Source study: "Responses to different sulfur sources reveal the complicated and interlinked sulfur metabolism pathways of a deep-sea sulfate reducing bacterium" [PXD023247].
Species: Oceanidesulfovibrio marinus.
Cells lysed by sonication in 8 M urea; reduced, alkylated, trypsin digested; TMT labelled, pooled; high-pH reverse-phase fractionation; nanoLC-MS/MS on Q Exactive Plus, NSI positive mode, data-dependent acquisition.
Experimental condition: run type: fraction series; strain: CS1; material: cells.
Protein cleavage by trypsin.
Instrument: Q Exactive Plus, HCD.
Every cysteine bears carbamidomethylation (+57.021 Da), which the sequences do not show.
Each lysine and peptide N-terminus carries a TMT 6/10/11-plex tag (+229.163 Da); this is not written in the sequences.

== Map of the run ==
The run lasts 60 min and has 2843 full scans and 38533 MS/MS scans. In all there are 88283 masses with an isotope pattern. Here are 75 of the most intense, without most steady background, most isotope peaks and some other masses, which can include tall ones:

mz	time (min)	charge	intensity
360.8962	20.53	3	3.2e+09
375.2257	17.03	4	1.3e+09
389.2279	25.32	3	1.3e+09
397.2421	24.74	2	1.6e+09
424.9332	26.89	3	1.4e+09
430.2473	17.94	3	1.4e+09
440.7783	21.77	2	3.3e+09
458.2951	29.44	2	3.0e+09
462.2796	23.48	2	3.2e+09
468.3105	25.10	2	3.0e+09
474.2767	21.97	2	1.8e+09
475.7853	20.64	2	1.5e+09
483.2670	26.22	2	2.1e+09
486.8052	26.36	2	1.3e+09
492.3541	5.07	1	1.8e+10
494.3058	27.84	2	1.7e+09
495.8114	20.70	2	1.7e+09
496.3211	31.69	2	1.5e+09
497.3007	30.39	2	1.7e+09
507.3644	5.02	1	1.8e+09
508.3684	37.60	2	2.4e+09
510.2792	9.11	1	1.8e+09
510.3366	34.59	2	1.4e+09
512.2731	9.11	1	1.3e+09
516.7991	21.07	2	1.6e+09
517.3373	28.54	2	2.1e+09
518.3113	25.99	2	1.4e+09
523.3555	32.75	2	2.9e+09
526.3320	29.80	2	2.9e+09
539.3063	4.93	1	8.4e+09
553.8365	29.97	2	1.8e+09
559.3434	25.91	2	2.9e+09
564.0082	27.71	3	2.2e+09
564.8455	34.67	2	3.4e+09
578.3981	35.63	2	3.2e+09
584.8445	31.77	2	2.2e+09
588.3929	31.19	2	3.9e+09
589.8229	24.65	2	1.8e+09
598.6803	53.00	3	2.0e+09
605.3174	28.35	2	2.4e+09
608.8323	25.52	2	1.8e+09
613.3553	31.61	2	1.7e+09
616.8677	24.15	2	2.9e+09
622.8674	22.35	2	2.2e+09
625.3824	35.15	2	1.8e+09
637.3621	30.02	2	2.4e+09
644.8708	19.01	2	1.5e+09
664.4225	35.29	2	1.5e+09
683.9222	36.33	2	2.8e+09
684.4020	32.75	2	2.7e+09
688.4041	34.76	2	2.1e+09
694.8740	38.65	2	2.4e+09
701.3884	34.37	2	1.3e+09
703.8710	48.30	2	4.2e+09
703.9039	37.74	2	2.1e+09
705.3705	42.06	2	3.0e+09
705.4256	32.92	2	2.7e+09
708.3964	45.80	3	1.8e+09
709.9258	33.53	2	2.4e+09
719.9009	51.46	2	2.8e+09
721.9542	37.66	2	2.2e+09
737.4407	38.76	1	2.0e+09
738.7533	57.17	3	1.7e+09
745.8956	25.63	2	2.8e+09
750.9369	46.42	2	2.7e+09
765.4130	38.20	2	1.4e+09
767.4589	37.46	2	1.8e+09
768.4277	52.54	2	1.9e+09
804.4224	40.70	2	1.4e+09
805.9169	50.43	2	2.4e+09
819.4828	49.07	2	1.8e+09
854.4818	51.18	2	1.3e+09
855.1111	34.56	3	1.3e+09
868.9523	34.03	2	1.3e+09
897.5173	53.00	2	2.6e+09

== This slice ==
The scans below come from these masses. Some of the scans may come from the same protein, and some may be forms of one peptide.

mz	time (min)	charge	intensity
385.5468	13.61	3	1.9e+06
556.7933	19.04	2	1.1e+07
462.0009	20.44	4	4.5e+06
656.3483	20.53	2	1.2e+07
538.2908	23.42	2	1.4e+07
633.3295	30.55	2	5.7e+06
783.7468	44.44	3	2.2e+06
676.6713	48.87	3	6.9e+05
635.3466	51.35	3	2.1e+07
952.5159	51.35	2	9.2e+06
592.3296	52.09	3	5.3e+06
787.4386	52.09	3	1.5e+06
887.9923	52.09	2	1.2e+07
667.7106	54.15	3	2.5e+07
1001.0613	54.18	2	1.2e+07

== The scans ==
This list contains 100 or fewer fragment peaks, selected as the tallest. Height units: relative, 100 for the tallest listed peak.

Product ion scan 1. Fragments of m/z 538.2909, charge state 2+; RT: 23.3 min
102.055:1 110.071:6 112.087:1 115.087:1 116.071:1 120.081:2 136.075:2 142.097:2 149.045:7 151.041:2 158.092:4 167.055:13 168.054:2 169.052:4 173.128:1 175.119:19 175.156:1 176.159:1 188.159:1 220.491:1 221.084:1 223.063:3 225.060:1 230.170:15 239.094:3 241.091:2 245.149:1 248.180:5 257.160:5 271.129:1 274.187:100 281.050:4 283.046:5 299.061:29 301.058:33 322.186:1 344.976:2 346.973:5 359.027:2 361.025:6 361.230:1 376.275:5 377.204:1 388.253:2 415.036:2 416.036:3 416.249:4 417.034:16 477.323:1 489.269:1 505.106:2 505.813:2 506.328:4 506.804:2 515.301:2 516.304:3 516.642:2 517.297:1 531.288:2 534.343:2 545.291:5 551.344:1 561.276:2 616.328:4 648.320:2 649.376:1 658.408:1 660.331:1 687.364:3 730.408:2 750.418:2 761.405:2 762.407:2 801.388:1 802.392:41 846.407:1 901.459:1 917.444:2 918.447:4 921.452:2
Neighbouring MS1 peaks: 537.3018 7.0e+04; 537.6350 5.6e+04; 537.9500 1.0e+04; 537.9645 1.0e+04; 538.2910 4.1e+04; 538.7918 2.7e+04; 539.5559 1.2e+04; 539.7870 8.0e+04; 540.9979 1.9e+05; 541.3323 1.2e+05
Hits:
- WEAADVR (0.98)
Source protein: Class I SAM-dependent methyltransferase (E8L03_14390, A0ABX6NJ15)
Assigned peaks: immonium E 102.055, immonium R-NH3 112.087, y1-NH3 158.092, y1 175.119, cleaved tag 230.170, y2-NH3 257.160, y2 274.187, a1 388.253, b1 416.249, a2 517.297, y5 531.288, b2 545.291, b3 616.328, y6 660.331, b4 687.364, b5 802.392, b6 901.459

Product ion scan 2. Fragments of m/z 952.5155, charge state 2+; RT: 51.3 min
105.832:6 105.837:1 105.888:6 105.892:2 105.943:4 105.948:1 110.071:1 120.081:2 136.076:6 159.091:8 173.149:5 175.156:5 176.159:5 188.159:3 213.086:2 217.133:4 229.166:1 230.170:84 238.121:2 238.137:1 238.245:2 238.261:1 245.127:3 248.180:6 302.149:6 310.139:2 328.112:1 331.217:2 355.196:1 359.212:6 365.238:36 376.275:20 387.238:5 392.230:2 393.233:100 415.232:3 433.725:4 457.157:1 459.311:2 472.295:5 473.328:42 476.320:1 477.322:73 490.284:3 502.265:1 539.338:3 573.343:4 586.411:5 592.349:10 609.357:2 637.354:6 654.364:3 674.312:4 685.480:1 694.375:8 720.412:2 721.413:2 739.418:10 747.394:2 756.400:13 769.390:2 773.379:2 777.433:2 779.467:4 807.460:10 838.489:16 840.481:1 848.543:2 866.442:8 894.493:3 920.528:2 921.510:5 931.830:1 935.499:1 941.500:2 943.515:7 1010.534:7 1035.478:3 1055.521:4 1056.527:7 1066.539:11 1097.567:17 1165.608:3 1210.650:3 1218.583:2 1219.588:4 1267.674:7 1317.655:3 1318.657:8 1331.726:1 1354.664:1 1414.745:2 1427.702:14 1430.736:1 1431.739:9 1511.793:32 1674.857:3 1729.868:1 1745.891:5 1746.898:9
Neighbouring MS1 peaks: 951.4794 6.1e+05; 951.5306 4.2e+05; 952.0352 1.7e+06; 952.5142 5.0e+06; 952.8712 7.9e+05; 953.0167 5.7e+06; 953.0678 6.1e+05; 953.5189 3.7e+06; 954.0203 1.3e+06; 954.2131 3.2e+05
Hits:
- YPFGISGDVFDTK (0.99)
Source protein: Uncharacterized protein (DQK91_19990, A0A6P1ZCT1)
Assigned peaks: immonium F 120.081, immonium Y 136.076, internal PF-CO 217.133, cleaved tag 230.170, internal PF 245.127, internal PFG 302.149, a1 365.238, y1 376.275, b1 393.233, internal PFGI 415.232, y2-H2O 459.311, y2 477.322, b2 490.284, internal PFGIS 502.265, y3 592.349, a3 609.357, b3 637.354, b4 694.375, y4-H2O 721.413, y4 739.418, y12-H2O^2+ 747.394, y12^2+ 756.400, a5 779.467, b5 807.460, y5 838.489, b6 894.493, y6-H2O 935.499, precursor-H2O^2+ 943.515, y7 1010.534, b8 1066.539, y8 1097.567, b9 1165.608, y9 1210.650, y10 1267.674, y11 1414.745, b11 1427.702, y12 1511.793

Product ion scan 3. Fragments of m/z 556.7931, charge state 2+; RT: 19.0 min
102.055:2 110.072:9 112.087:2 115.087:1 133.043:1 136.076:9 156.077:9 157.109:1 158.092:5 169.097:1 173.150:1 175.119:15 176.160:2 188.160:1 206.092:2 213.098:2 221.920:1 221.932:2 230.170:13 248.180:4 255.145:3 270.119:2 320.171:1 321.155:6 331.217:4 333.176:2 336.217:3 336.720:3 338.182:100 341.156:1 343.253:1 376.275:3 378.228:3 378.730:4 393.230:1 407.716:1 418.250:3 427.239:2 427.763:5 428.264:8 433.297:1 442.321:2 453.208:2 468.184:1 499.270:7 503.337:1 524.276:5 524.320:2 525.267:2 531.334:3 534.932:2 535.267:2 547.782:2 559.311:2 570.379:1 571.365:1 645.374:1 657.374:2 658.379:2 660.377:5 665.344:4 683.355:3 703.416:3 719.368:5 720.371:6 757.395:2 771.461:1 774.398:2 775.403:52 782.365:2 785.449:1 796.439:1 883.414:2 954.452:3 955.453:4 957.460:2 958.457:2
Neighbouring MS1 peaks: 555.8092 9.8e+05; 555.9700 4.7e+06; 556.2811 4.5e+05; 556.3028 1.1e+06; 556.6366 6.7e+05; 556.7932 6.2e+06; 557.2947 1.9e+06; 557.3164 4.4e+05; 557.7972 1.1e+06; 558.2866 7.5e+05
Hits:
- TSLEDYR (0.99)
Source protein: histidine kinase (E8L03_15280, A0ABX6NJK1)
Assigned peaks: immonium E 102.055, immonium R-NH3 112.087, immonium Y 136.076, y1-H2O 157.109, y1-NH3 158.092, y1 175.119, cleaved tag 230.170, y2-H2O 320.171, y2-NH3 321.155, b1 331.217, y2 338.182, b2 418.250, y3 453.208, a3 503.337, b3 531.334, precursor-H2O^2+ 547.782, b4 660.377, b5-H2O 757.395, b5 775.403, y6 782.365

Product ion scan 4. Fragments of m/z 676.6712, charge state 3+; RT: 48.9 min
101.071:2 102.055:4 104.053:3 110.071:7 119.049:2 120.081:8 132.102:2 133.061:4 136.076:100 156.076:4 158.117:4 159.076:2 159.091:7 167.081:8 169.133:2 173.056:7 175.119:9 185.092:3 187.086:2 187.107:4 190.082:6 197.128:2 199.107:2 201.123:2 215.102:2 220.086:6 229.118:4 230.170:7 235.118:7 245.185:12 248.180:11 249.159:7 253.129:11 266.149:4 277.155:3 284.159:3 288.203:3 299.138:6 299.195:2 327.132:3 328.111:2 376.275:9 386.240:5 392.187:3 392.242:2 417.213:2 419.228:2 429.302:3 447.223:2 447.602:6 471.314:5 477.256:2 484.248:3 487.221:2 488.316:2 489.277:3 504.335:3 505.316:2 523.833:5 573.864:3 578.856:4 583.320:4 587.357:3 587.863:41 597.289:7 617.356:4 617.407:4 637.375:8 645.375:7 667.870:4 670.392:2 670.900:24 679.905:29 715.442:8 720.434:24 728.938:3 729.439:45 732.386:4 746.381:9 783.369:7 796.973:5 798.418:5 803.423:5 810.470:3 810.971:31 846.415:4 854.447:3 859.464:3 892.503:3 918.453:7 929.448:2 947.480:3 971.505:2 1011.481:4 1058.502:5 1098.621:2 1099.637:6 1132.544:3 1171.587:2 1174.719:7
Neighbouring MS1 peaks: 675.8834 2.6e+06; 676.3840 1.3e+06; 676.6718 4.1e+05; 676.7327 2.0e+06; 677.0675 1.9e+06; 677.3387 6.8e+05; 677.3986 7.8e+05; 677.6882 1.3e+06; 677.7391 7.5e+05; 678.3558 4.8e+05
Hits:
- M[+15.9949]YGWLDVDADETVLR (0.95)
Source protein: MobA-like NTP transferase domain-containing protein (E8L03_15685, A0ABX6NL05)
Assigned peaks: immonium E 102.055, immonium M 104.053, immonium Y 136.076, immonium W 159.091, y1 175.119, cleaved tag 230.170, y2 288.203, y4 488.316, b3 597.289, y5 617.356, y6 732.386, b4 783.369, y7 803.423, y8 918.453, b6-CH4SO 947.480, b6 1011.481, y10 1132.544

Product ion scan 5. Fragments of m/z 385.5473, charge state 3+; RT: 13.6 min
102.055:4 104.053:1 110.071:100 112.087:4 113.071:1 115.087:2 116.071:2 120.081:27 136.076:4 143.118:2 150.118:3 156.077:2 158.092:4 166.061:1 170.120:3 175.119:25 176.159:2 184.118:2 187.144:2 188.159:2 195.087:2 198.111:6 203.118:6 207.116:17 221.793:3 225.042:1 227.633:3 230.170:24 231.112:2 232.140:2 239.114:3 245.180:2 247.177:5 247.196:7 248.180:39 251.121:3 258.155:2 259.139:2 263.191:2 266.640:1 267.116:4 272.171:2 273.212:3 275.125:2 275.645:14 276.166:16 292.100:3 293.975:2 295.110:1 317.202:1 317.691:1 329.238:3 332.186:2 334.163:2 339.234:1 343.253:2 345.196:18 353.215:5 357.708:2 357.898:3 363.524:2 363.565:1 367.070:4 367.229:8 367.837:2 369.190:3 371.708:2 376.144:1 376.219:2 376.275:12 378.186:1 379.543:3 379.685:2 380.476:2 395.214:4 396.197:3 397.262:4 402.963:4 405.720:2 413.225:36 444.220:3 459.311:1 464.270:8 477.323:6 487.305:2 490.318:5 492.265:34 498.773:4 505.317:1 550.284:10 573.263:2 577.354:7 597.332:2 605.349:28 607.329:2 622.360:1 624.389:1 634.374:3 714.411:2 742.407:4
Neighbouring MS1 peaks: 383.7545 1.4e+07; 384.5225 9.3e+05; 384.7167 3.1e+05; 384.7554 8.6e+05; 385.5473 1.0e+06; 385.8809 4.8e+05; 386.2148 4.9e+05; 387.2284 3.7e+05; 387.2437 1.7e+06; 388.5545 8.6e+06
Hits:
- DFLHHTR (0.99)
Source protein: MobA-like NTP transferase domain-containing protein (E8L03_15685, A0ABX6NL05)
Assigned peaks: immonium H 110.071, immonium R-NH3 112.087, immonium F 120.081, y1-NH3 158.092, y1 175.119, y3-H2O^2+ 198.111, y3^2+ 207.116, y5^3+ 221.793, cleaved tag 230.170, internal HT 239.114, y2-H2O 258.155, y2-NH3 259.139, y4-H2O^2+ 266.640, internal HH 275.125, y4^2+ 275.645, y2 276.166, a1 317.202, y5^2+ 332.186, b1 345.196, b4^2+ 371.708, precursor-H2O^3+ 379.543, y3-H2O 395.214, y3-NH3 396.197, y6^2+ 405.720, y3 413.225, a2 464.270, b2 492.265, y4 550.284, a3 577.354, b3 605.349, a4 714.411, b4 742.407

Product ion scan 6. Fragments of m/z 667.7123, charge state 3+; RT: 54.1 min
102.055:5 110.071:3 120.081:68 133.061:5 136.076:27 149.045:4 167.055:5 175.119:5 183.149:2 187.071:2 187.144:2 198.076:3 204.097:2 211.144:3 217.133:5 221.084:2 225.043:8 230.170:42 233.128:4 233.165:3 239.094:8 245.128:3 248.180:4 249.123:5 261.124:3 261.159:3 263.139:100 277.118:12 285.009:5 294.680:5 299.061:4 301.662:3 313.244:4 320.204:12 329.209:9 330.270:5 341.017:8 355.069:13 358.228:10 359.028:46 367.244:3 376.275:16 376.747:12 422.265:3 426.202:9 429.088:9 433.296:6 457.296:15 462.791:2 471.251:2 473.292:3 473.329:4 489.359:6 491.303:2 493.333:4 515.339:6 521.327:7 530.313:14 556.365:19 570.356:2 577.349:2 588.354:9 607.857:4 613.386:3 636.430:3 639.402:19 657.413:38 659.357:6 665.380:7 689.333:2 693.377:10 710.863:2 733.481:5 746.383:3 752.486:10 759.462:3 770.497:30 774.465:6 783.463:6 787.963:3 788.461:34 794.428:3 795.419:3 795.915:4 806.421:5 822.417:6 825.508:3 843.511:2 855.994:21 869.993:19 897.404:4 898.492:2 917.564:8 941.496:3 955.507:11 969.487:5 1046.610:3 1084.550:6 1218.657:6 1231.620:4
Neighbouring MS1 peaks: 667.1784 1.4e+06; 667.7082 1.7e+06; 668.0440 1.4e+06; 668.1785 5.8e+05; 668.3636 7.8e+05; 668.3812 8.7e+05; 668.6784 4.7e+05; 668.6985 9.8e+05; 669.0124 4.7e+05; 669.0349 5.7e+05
Hits:
- QVVTIFEGDKYPF (0.99)
Source protein: Uncharacterized protein (DQK91_19990, A0A6P1ZCT1)
Assigned peaks: immonium E 102.055, immonium F 120.081, immonium Y 136.076, internal EG 187.071, cleaved tag 230.170, internal YP-CO 233.128, internal IF-CO 233.165, y2-H2O 245.128, internal FE-CO 249.123, internal YP 261.124, internal IF 261.159, y2 263.139, internal FE 277.118, b1 358.228, y3 426.202, b2 457.296, internal DK 473.292, internal KY-CO 493.333, internal KY 521.327, internal GDK 530.313, b3 556.365, b4-H2O 639.402, b4 657.413, internal EGDK 659.357, internal GDKY 693.377, b5-H2O 752.486, b5 770.497, y4 783.463, b10^2+ 788.461, b11^2+ 869.993, y5 898.492, b6 917.564, y6 955.507, b7 1046.610, y7 1084.550, b9 1218.657, y8 1231.620

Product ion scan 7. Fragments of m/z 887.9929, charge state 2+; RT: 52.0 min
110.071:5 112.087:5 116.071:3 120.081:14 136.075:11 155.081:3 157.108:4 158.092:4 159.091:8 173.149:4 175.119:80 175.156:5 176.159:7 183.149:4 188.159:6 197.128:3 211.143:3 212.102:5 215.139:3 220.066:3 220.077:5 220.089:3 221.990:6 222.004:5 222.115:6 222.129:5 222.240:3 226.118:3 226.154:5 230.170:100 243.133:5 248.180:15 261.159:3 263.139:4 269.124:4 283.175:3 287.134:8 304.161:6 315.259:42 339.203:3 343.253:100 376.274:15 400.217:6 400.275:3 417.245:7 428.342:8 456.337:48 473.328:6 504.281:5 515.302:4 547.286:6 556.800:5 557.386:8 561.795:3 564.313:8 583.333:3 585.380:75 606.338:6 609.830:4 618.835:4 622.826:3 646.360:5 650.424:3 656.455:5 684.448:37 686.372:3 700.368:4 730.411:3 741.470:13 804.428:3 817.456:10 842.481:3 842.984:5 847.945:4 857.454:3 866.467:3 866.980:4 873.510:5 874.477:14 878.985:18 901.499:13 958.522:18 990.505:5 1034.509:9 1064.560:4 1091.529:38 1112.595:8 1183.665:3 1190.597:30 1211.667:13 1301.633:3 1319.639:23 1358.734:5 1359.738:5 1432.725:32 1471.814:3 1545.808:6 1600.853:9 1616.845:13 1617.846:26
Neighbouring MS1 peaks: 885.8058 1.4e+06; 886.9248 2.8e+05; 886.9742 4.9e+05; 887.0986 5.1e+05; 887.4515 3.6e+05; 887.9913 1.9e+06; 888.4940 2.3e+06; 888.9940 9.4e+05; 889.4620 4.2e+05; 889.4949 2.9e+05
Hits:
- LLEVGCGPGVFLER (0.99)
Source protein: Class I SAM-dependent methyltransferase (E8L03_14390, A0ABX6NJ15)
Assigned peaks: immonium R-NH3 112.087, immonium F 120.081, internal GP 155.081, y1-H2O 157.108, y1-NH3 158.092, y1 175.119, internal GPG 212.102, internal LE-CO 215.139, cleaved tag 230.170, internal LE 243.133, internal FL 261.159, y2-NH3 287.134, y2 304.161, a1 315.259, b1 343.253, y3-NH3 400.217, y3 417.245, a2 428.342, b2 456.337, y4-NH3 547.286, a3 557.386, y4 564.313, b3 585.380, y5-NH3 646.360, a4 656.455, b4 684.448, b5 741.470, y7 817.456, y8-NH3 857.454, a6 873.510, y8 874.477, precursor-H2O^2+ 878.985, b6 901.499, b7 958.522, y9 1034.509, y10 1091.529, b9 1112.595, a10 1183.665, y11 1190.597, b10 1211.667, y12-H2O 1301.633, y12 1319.639, b11 1358.734, b11 M+1 1359.738, y13 1432.725, b12 1471.814, b13 1600.853

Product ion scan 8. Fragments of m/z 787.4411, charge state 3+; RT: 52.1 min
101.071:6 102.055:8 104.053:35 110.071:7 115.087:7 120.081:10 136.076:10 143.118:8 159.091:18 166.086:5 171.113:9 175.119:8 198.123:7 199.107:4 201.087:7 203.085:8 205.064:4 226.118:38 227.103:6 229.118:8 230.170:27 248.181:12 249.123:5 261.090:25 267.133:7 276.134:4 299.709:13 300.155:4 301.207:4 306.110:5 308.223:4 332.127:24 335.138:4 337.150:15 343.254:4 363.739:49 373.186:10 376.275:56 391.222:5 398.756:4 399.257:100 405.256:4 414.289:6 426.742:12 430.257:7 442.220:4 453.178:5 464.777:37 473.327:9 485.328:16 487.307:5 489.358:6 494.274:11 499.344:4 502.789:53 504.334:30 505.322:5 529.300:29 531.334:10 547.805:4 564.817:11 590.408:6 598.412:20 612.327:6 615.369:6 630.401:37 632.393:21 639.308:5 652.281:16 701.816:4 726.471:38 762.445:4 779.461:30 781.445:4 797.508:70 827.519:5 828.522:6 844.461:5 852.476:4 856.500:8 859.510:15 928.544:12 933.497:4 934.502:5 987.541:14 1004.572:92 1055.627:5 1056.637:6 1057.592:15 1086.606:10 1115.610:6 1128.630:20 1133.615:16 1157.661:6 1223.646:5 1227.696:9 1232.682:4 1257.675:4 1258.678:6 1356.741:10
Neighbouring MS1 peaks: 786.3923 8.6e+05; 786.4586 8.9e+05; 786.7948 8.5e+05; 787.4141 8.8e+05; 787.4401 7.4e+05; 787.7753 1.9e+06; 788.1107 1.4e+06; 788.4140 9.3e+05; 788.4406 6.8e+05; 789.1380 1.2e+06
Hits:
- ALALQAMEAVEPQFQQK (0.99)
Source protein: histidine kinase (E8L03_15280, A0ABX6NJK1)
Assigned peaks: immonium Q 101.071, immonium E 102.055, immonium M 104.053, immonium F 120.081, internal AV-CO 143.118, internal AV 171.113, internal PQ-CO 198.123, internal EP-CO 199.107, internal EA 201.087, internal AM 203.085, internal PQ 226.118, internal EP 227.103, internal VE 229.118, cleaved tag 230.170, internal ME 261.090, internal QF 276.134, internal EAV 300.155, b1 301.207, internal AME 332.127, internal PQF 373.186, y1 376.275, b2 414.289, b3 485.328, y2-NH3 487.307, y6-NH3^2+ 494.274, y6^2+ 502.789, y2 504.334, b4 598.412, y3-NH3 615.369, y3 632.393, b5 726.471, y4 779.461, b6 797.508, b7 928.544, y6-NH3 987.541, y6 1004.572, b8 1057.592, y7-H2O 1115.610, b9 1128.630, y7 1133.615, b10 1227.696, y8 1232.682, b11 1356.741

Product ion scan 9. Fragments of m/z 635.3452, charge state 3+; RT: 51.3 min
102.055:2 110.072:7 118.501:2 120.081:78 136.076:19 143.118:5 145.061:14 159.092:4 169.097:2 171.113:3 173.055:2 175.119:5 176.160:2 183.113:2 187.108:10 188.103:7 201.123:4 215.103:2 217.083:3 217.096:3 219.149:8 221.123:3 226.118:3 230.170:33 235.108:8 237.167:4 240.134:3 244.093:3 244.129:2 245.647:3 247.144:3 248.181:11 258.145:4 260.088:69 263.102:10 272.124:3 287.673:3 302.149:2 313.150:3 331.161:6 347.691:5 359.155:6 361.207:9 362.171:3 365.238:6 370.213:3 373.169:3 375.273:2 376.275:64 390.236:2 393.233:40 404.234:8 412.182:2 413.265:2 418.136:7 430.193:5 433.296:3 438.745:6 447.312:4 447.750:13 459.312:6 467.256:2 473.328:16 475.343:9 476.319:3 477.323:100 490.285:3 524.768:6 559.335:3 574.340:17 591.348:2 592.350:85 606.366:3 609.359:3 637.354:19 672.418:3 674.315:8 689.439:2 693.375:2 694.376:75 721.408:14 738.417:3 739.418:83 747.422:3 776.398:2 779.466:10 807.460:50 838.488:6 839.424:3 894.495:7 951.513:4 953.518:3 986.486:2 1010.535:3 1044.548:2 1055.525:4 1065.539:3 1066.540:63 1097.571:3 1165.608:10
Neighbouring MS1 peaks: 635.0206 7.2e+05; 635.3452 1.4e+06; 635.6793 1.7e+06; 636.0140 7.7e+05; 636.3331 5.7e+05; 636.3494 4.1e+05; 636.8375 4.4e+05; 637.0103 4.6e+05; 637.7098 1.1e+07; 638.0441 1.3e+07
Same neutral mass as scan 2, at another charge and at about the same time. The peaks in common include scan 2's b9, y1, y2, y3, y4, y5, y7 and y8.
Hits:
- YPFGISGDVFDTK (0.99)
Source protein: Uncharacterized protein (DQK91_19990, A0A6P1ZCT1)
Assigned peaks: immonium F 120.081, immonium Y 136.076, internal GI-CO 143.118, internal SG 145.061, internal GI 171.113, internal GD 173.055, internal IS-H2O 183.113, internal DV-CO 187.108, internal IS 201.123, internal DV 215.103, internal DT 217.083, internal VF-CO 219.149, cleaved tag 230.170, internal FD-CO 235.108, internal GIS-H2O 240.134, internal VF 247.144, internal GIS 258.145, internal SGD 260.088, internal FD 263.102, internal GDV 272.124, y3-H2O^2+ 287.673, internal PFG 302.149, internal SGDV 359.155, y4-H2O^2+ 361.207, internal DVF 362.171, a1 365.238, y4^2+ 370.213, internal ISGD 373.169, y1 376.275, b1 393.233, y2-H2O 459.312, y2 477.323, b2 490.285, y3-H2O 574.340, y3 592.350, a3 609.359, b3 637.354, b4 694.376, y4-H2O 721.408, y4 739.418, a5 779.466, b5 807.460, y5 838.488, b6 894.495, b7 951.513, y6 953.518, y7 1010.535, b8 1066.540, y8 1097.571, b9 1165.608

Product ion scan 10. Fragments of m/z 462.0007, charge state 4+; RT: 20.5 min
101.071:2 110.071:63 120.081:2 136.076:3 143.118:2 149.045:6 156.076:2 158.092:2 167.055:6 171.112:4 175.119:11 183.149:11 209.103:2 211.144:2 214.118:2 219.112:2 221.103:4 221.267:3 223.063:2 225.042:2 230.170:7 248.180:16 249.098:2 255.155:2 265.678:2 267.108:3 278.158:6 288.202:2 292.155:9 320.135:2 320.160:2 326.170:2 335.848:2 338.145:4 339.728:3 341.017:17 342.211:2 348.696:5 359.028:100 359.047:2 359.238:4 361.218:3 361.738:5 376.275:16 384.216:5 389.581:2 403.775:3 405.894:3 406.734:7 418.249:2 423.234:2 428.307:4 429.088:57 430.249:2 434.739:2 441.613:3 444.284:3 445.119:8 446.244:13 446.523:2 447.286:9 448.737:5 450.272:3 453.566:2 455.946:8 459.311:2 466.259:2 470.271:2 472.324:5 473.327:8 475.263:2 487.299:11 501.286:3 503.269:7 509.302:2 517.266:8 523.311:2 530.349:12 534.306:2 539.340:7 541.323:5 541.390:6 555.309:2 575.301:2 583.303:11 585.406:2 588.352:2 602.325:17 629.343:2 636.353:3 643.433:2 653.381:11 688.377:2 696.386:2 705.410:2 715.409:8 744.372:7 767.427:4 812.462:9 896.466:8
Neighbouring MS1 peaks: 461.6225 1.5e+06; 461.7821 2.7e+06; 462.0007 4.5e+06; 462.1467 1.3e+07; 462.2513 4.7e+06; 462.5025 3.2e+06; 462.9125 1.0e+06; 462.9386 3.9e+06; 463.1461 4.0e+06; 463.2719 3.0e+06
Hits:
- SEHLAEHPLDQALR (0.99)
Source protein: MobA-like NTP transferase domain-containing protein (E8L03_15685, A0ABX6NL05)
Assigned peaks: immonium Q 101.071, immonium H 110.071, y1-NH3 158.092, y1 175.119, cleaved tag 230.170, y2 288.202, b3^2+ 292.155, internal AEH-H2O 320.135, internal PLD 326.170, internal AEH 338.145, y3-NH3 342.211, b4^2+ 348.696, y3 359.238, b5^2+ 384.216, y7^2+ 406.734, a2 418.249, b2 446.244, b6^2+ 448.737, b10^3+ 453.566, y8-H2O^2+ 466.259, y4-NH3 470.271, y8^2+ 475.263, y4 487.299, b7^2+ 517.266, a3 555.309, y10^2+ 575.301, b3 583.303, y5 602.325, b4 696.386, y6 715.409, b5 767.427, y7 812.462, b6 896.466

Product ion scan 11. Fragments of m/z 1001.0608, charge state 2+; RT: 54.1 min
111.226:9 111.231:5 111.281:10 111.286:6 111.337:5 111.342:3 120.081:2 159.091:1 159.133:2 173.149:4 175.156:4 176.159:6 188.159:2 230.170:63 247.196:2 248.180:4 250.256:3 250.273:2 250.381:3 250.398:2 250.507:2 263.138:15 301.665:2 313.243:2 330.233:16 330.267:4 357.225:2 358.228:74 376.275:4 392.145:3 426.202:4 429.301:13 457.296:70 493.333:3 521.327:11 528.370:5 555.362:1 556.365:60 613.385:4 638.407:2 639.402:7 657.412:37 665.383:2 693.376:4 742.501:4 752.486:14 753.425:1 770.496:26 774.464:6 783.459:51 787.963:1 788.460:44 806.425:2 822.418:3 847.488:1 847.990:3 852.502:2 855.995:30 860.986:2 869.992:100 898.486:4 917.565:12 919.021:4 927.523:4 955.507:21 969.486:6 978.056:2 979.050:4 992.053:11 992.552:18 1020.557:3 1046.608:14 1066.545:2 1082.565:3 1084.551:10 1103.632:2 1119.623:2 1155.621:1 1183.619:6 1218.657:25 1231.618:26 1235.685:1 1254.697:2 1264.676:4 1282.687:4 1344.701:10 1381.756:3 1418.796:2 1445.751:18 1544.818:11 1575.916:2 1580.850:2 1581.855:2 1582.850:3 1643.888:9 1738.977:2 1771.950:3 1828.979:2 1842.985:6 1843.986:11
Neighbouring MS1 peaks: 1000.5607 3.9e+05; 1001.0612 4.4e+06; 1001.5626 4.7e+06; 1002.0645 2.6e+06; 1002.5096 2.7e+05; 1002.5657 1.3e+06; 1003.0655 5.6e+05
Same neutral mass as scan 6, at another charge and at about the same time. The peaks in common include scan 6's b11^2+, y2, y3, y4, y5, y6, y7 and y8.
Hits:
- QVVTIFEGDKYPF (0.99)
Source protein: Uncharacterized protein (DQK91_19990, A0A6P1ZCT1)
Assigned peaks: immonium F 120.081, cleaved tag 230.170, y2 263.138, a1 330.233, b1 358.228, y3 426.202, a2 429.301, b2 457.296, internal KY-CO 493.333, internal KY 521.327, a3 528.370, b3 556.365, b4-H2O 639.402, b4 657.412, internal GDKY 693.376, a5 742.501, b5-H2O 752.486, b5 770.496, y4 783.459, b10^2+ 788.460, b11-H2O^2+ 860.986, b11^2+ 869.992, y5 898.486, b6 917.565, y6 955.507, precursor-H2O^2+ 992.053, precursor-NH3^2+ 992.552, b7 1046.608, y7-H2O 1066.545, y7 1084.551, b8 1103.632, b9 1218.657, y8 1231.618, y9 1344.701, y10 1445.751, y11 1544.818, b10 1575.916, y12 1643.888, b11 1738.977

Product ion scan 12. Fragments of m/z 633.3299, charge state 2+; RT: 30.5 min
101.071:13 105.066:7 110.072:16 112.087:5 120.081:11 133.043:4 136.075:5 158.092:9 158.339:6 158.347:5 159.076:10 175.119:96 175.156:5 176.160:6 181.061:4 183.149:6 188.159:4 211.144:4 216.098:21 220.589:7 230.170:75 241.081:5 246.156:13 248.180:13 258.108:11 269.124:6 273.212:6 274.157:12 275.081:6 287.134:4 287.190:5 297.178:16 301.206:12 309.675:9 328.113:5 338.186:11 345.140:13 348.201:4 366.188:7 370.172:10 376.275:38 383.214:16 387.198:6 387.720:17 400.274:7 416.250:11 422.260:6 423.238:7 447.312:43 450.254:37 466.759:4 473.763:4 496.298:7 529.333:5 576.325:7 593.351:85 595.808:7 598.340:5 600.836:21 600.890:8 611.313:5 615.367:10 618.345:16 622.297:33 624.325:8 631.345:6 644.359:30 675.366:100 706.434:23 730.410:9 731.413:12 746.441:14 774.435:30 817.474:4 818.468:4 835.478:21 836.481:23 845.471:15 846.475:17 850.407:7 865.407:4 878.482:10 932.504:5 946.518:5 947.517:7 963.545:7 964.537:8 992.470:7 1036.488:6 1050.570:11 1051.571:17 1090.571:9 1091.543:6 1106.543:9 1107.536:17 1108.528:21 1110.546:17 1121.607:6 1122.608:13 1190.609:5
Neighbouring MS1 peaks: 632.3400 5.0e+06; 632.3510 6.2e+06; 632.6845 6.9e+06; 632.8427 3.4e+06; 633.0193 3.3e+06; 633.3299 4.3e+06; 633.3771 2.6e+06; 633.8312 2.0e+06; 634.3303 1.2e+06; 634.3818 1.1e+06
Hits:
- WLDSCTVR (0.98)
Source protein: Class I SAM-dependent methyltransferase (E8L03_14390, A0ABX6NJ15)
Assigned peaks: immonium R-NH3 112.087, immonium C(cam) 133.043, y1-NH3 158.092, y1 175.119, cleaved tag 230.170, b1 416.250, b2 529.333, y5 622.297, precursor-H2O^2+ 624.325, b3 644.359, y7 850.407, b6 992.470, b7 1091.543

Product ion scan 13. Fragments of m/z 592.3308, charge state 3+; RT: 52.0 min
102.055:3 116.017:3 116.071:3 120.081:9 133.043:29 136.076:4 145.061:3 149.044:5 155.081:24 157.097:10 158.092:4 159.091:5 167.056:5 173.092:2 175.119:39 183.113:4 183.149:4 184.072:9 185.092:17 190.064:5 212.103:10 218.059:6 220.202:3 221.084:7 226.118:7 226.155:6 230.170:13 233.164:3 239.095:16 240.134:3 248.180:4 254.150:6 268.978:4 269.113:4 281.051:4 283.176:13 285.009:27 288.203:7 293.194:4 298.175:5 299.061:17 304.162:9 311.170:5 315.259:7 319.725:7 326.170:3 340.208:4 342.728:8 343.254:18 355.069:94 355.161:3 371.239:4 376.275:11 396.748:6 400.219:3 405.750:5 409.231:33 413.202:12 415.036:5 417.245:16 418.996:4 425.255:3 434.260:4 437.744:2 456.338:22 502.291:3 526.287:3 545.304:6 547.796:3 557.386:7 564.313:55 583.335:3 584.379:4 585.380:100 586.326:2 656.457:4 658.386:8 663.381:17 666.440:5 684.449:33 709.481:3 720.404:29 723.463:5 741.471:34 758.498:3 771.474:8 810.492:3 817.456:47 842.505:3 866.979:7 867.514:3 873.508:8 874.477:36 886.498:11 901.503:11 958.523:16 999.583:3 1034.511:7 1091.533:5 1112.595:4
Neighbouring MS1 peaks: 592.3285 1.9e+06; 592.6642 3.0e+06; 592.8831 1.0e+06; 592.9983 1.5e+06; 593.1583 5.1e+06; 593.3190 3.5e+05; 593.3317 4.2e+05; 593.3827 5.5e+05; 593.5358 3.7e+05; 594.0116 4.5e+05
Same neutral mass as scan 7, in a different charge state and at about the same time. Shared peaks include scan 7's y1, y2, y3, y4, y7, y8, y9 and y10.
Hits:
- LLEVGCGPGVFLER (0.99)
Source protein: Class I SAM-dependent methyltransferase (E8L03_14390, A0ABX6NJ15)
Assigned peaks: immonium E 102.055, immonium F 120.081, immonium C(cam) 133.043, internal GP 155.081, internal VG 157.097, y1-NH3 158.092, y1 175.119, internal GC-CO 190.064, internal GPG 212.103, internal GC 218.059, cleaved tag 230.170, internal PGV 254.150, y2 304.162, internal GPGV 311.170, a1 315.259, b1 343.254, y3-NH3 400.219, y7^2+ 409.231, y3 417.245, y8^2+ 437.744, b2 456.338, a3 557.386, y4 564.313, b3 585.380, precursor-H2O^3+ 586.326, a4 656.457, y5 663.381, b4-H2O 666.440, b4 684.449, y6 720.404, b5-H2O 723.463, b5 741.471, y7 817.456, a6 873.508, y8 874.477, b6 901.503, b7 958.523, y9 1034.511, y10 1091.533, b9 1112.595

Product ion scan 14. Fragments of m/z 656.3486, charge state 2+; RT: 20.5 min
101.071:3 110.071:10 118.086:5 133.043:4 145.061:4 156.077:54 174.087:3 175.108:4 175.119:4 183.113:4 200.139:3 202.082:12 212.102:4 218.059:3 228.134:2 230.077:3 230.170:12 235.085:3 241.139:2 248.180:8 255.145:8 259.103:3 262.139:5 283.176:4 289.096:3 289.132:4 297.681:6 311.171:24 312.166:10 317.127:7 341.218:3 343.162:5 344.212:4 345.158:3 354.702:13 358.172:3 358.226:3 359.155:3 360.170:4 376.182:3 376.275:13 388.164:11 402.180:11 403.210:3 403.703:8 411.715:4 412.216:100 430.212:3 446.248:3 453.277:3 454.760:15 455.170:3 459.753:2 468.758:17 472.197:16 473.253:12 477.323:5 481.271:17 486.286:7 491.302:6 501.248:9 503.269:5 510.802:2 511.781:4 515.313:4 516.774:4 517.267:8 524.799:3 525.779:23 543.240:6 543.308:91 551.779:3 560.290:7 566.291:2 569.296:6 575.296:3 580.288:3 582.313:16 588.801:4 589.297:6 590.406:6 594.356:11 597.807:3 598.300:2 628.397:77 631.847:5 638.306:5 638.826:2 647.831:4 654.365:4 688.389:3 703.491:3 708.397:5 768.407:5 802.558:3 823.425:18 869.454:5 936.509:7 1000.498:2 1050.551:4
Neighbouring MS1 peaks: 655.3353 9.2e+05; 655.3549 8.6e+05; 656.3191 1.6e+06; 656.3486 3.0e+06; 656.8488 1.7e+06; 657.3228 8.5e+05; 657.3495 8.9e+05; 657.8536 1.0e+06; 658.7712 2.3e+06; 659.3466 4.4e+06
Hits:
- NHLNDLNSGV (0.99)
Source protein: YcaO domain-containing protein (E8L03_06430, A0ABX6NDA9)
Assigned peaks: immonium H 110.071, y1 118.086, y2 175.108, cleaved tag 230.170, internal NSG 259.103, y3 262.139, internal LND 343.162, b1 344.212, y4-H2O 358.172, y4-NH3 359.155, y4 376.182, b5-H2O^2+ 403.210, b5-NH3^2+ 403.703, b5^2+ 412.216, a2 453.277, b6-H2O^2+ 459.753, b6^2+ 468.758, b2 481.271, b7-H2O^2+ 516.774, b7-NH3^2+ 517.267, b7^2+ 525.779, b8-H2O^2+ 560.290, b8^2+ 569.296, b9-H2O^2+ 588.801, b9-NH3^2+ 589.297, b3 594.356, b9^2+ 597.807, precursor-NH3^2+ 647.831, b4 708.397, b5 823.425, b6 936.509, b7 1050.551

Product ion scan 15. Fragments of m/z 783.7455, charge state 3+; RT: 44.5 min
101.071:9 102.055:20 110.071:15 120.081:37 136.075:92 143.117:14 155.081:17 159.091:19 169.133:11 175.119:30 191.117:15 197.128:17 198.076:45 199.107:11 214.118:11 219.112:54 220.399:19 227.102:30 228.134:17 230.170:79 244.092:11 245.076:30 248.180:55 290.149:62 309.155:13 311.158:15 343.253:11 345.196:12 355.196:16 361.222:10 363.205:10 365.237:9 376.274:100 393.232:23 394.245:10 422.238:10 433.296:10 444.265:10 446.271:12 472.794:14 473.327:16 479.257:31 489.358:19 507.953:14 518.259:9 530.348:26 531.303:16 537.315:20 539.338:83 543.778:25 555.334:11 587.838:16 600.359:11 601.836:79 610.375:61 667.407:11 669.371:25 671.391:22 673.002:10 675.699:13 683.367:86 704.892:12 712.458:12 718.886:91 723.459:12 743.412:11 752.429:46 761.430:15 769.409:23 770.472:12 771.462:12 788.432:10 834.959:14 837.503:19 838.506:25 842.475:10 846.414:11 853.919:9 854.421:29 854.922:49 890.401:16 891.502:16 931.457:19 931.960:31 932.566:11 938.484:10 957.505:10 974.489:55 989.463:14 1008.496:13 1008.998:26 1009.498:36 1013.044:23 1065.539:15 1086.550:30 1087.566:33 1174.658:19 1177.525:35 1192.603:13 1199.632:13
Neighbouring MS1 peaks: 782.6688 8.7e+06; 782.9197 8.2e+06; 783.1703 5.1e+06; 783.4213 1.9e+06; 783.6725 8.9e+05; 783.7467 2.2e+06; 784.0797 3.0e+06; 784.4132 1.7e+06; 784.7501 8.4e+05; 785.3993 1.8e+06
Hits: unassigned

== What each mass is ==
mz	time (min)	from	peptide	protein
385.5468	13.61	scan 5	DFLHHTR	MobA-like NTP transferase domain-containing protein (A0ABX6NL05)
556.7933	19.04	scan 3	TSLEDYR	histidine kinase (A0ABX6NJK1)
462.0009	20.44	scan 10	SEHLAEHPLDQALR	MobA-like NTP transferase domain-containing protein (A0ABX6NL05)
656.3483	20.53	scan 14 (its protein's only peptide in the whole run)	NHLNDLNSGV	YcaO domain-containing protein (A0ABX6NDA9) (rests on one peptide)
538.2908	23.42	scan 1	WEAADVR	Class I SAM-dependent methyltransferase (A0ABX6NJ15)
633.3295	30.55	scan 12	WLDSCTVR	Class I SAM-dependent methyltransferase (A0ABX6NJ15)
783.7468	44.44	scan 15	not assigned	-
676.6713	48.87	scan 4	M[+15.9949]YGWLDVDADETVLR	MobA-like NTP transferase domain-containing protein (A0ABX6NL05)
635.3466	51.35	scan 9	YPFGISGDVFDTK	Uncharacterized protein (A0A6P1ZCT1)
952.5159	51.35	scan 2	YPFGISGDVFDTK	Uncharacterized protein (A0A6P1ZCT1)
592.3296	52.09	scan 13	LLEVGCGPGVFLER	Class I SAM-dependent methyltransferase (A0ABX6NJ15)
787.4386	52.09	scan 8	ALALQAMEAVEPQFQQK	histidine kinase (A0ABX6NJK1)
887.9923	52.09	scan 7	LLEVGCGPGVFLER	Class I SAM-dependent methyltransferase (A0ABX6NJ15)
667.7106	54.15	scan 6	QVVTIFEGDKYPF	Uncharacterized protein (A0A6P1ZCT1)
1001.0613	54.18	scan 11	QVVTIFEGDKYPF	Uncharacterized protein (A0A6P1ZCT1)

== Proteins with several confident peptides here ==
- Scans 1, 7, 12 and 13: 3 peptides of Class I SAM-dependent methyltransferase (E8L03_14390, A0ABX6NJ15). These scans cover residues 3-9, 45-58 and 174-181 of its 254 residues.
- Scans 2, 6, 9 and 11: 2 peptides of Uncharacterized protein (DQK91_19990, A0A6P1ZCT1). These scans cover residues 73-95 of its 162 residues.
- Scans 3 and 8: 2 peptides of histidine kinase (E8L03_15280, A0ABX6NJK1). These scans cover residues 112-118 and 638-654 of its 803 residues.
- Scans 4, 5 and 10: 3 peptides of MobA-like NTP transferase domain-containing protein (E8L03_15685, A0ABX6NL05). These scans cover residues 110-116, 310-323 and 402-416 of its 542 residues.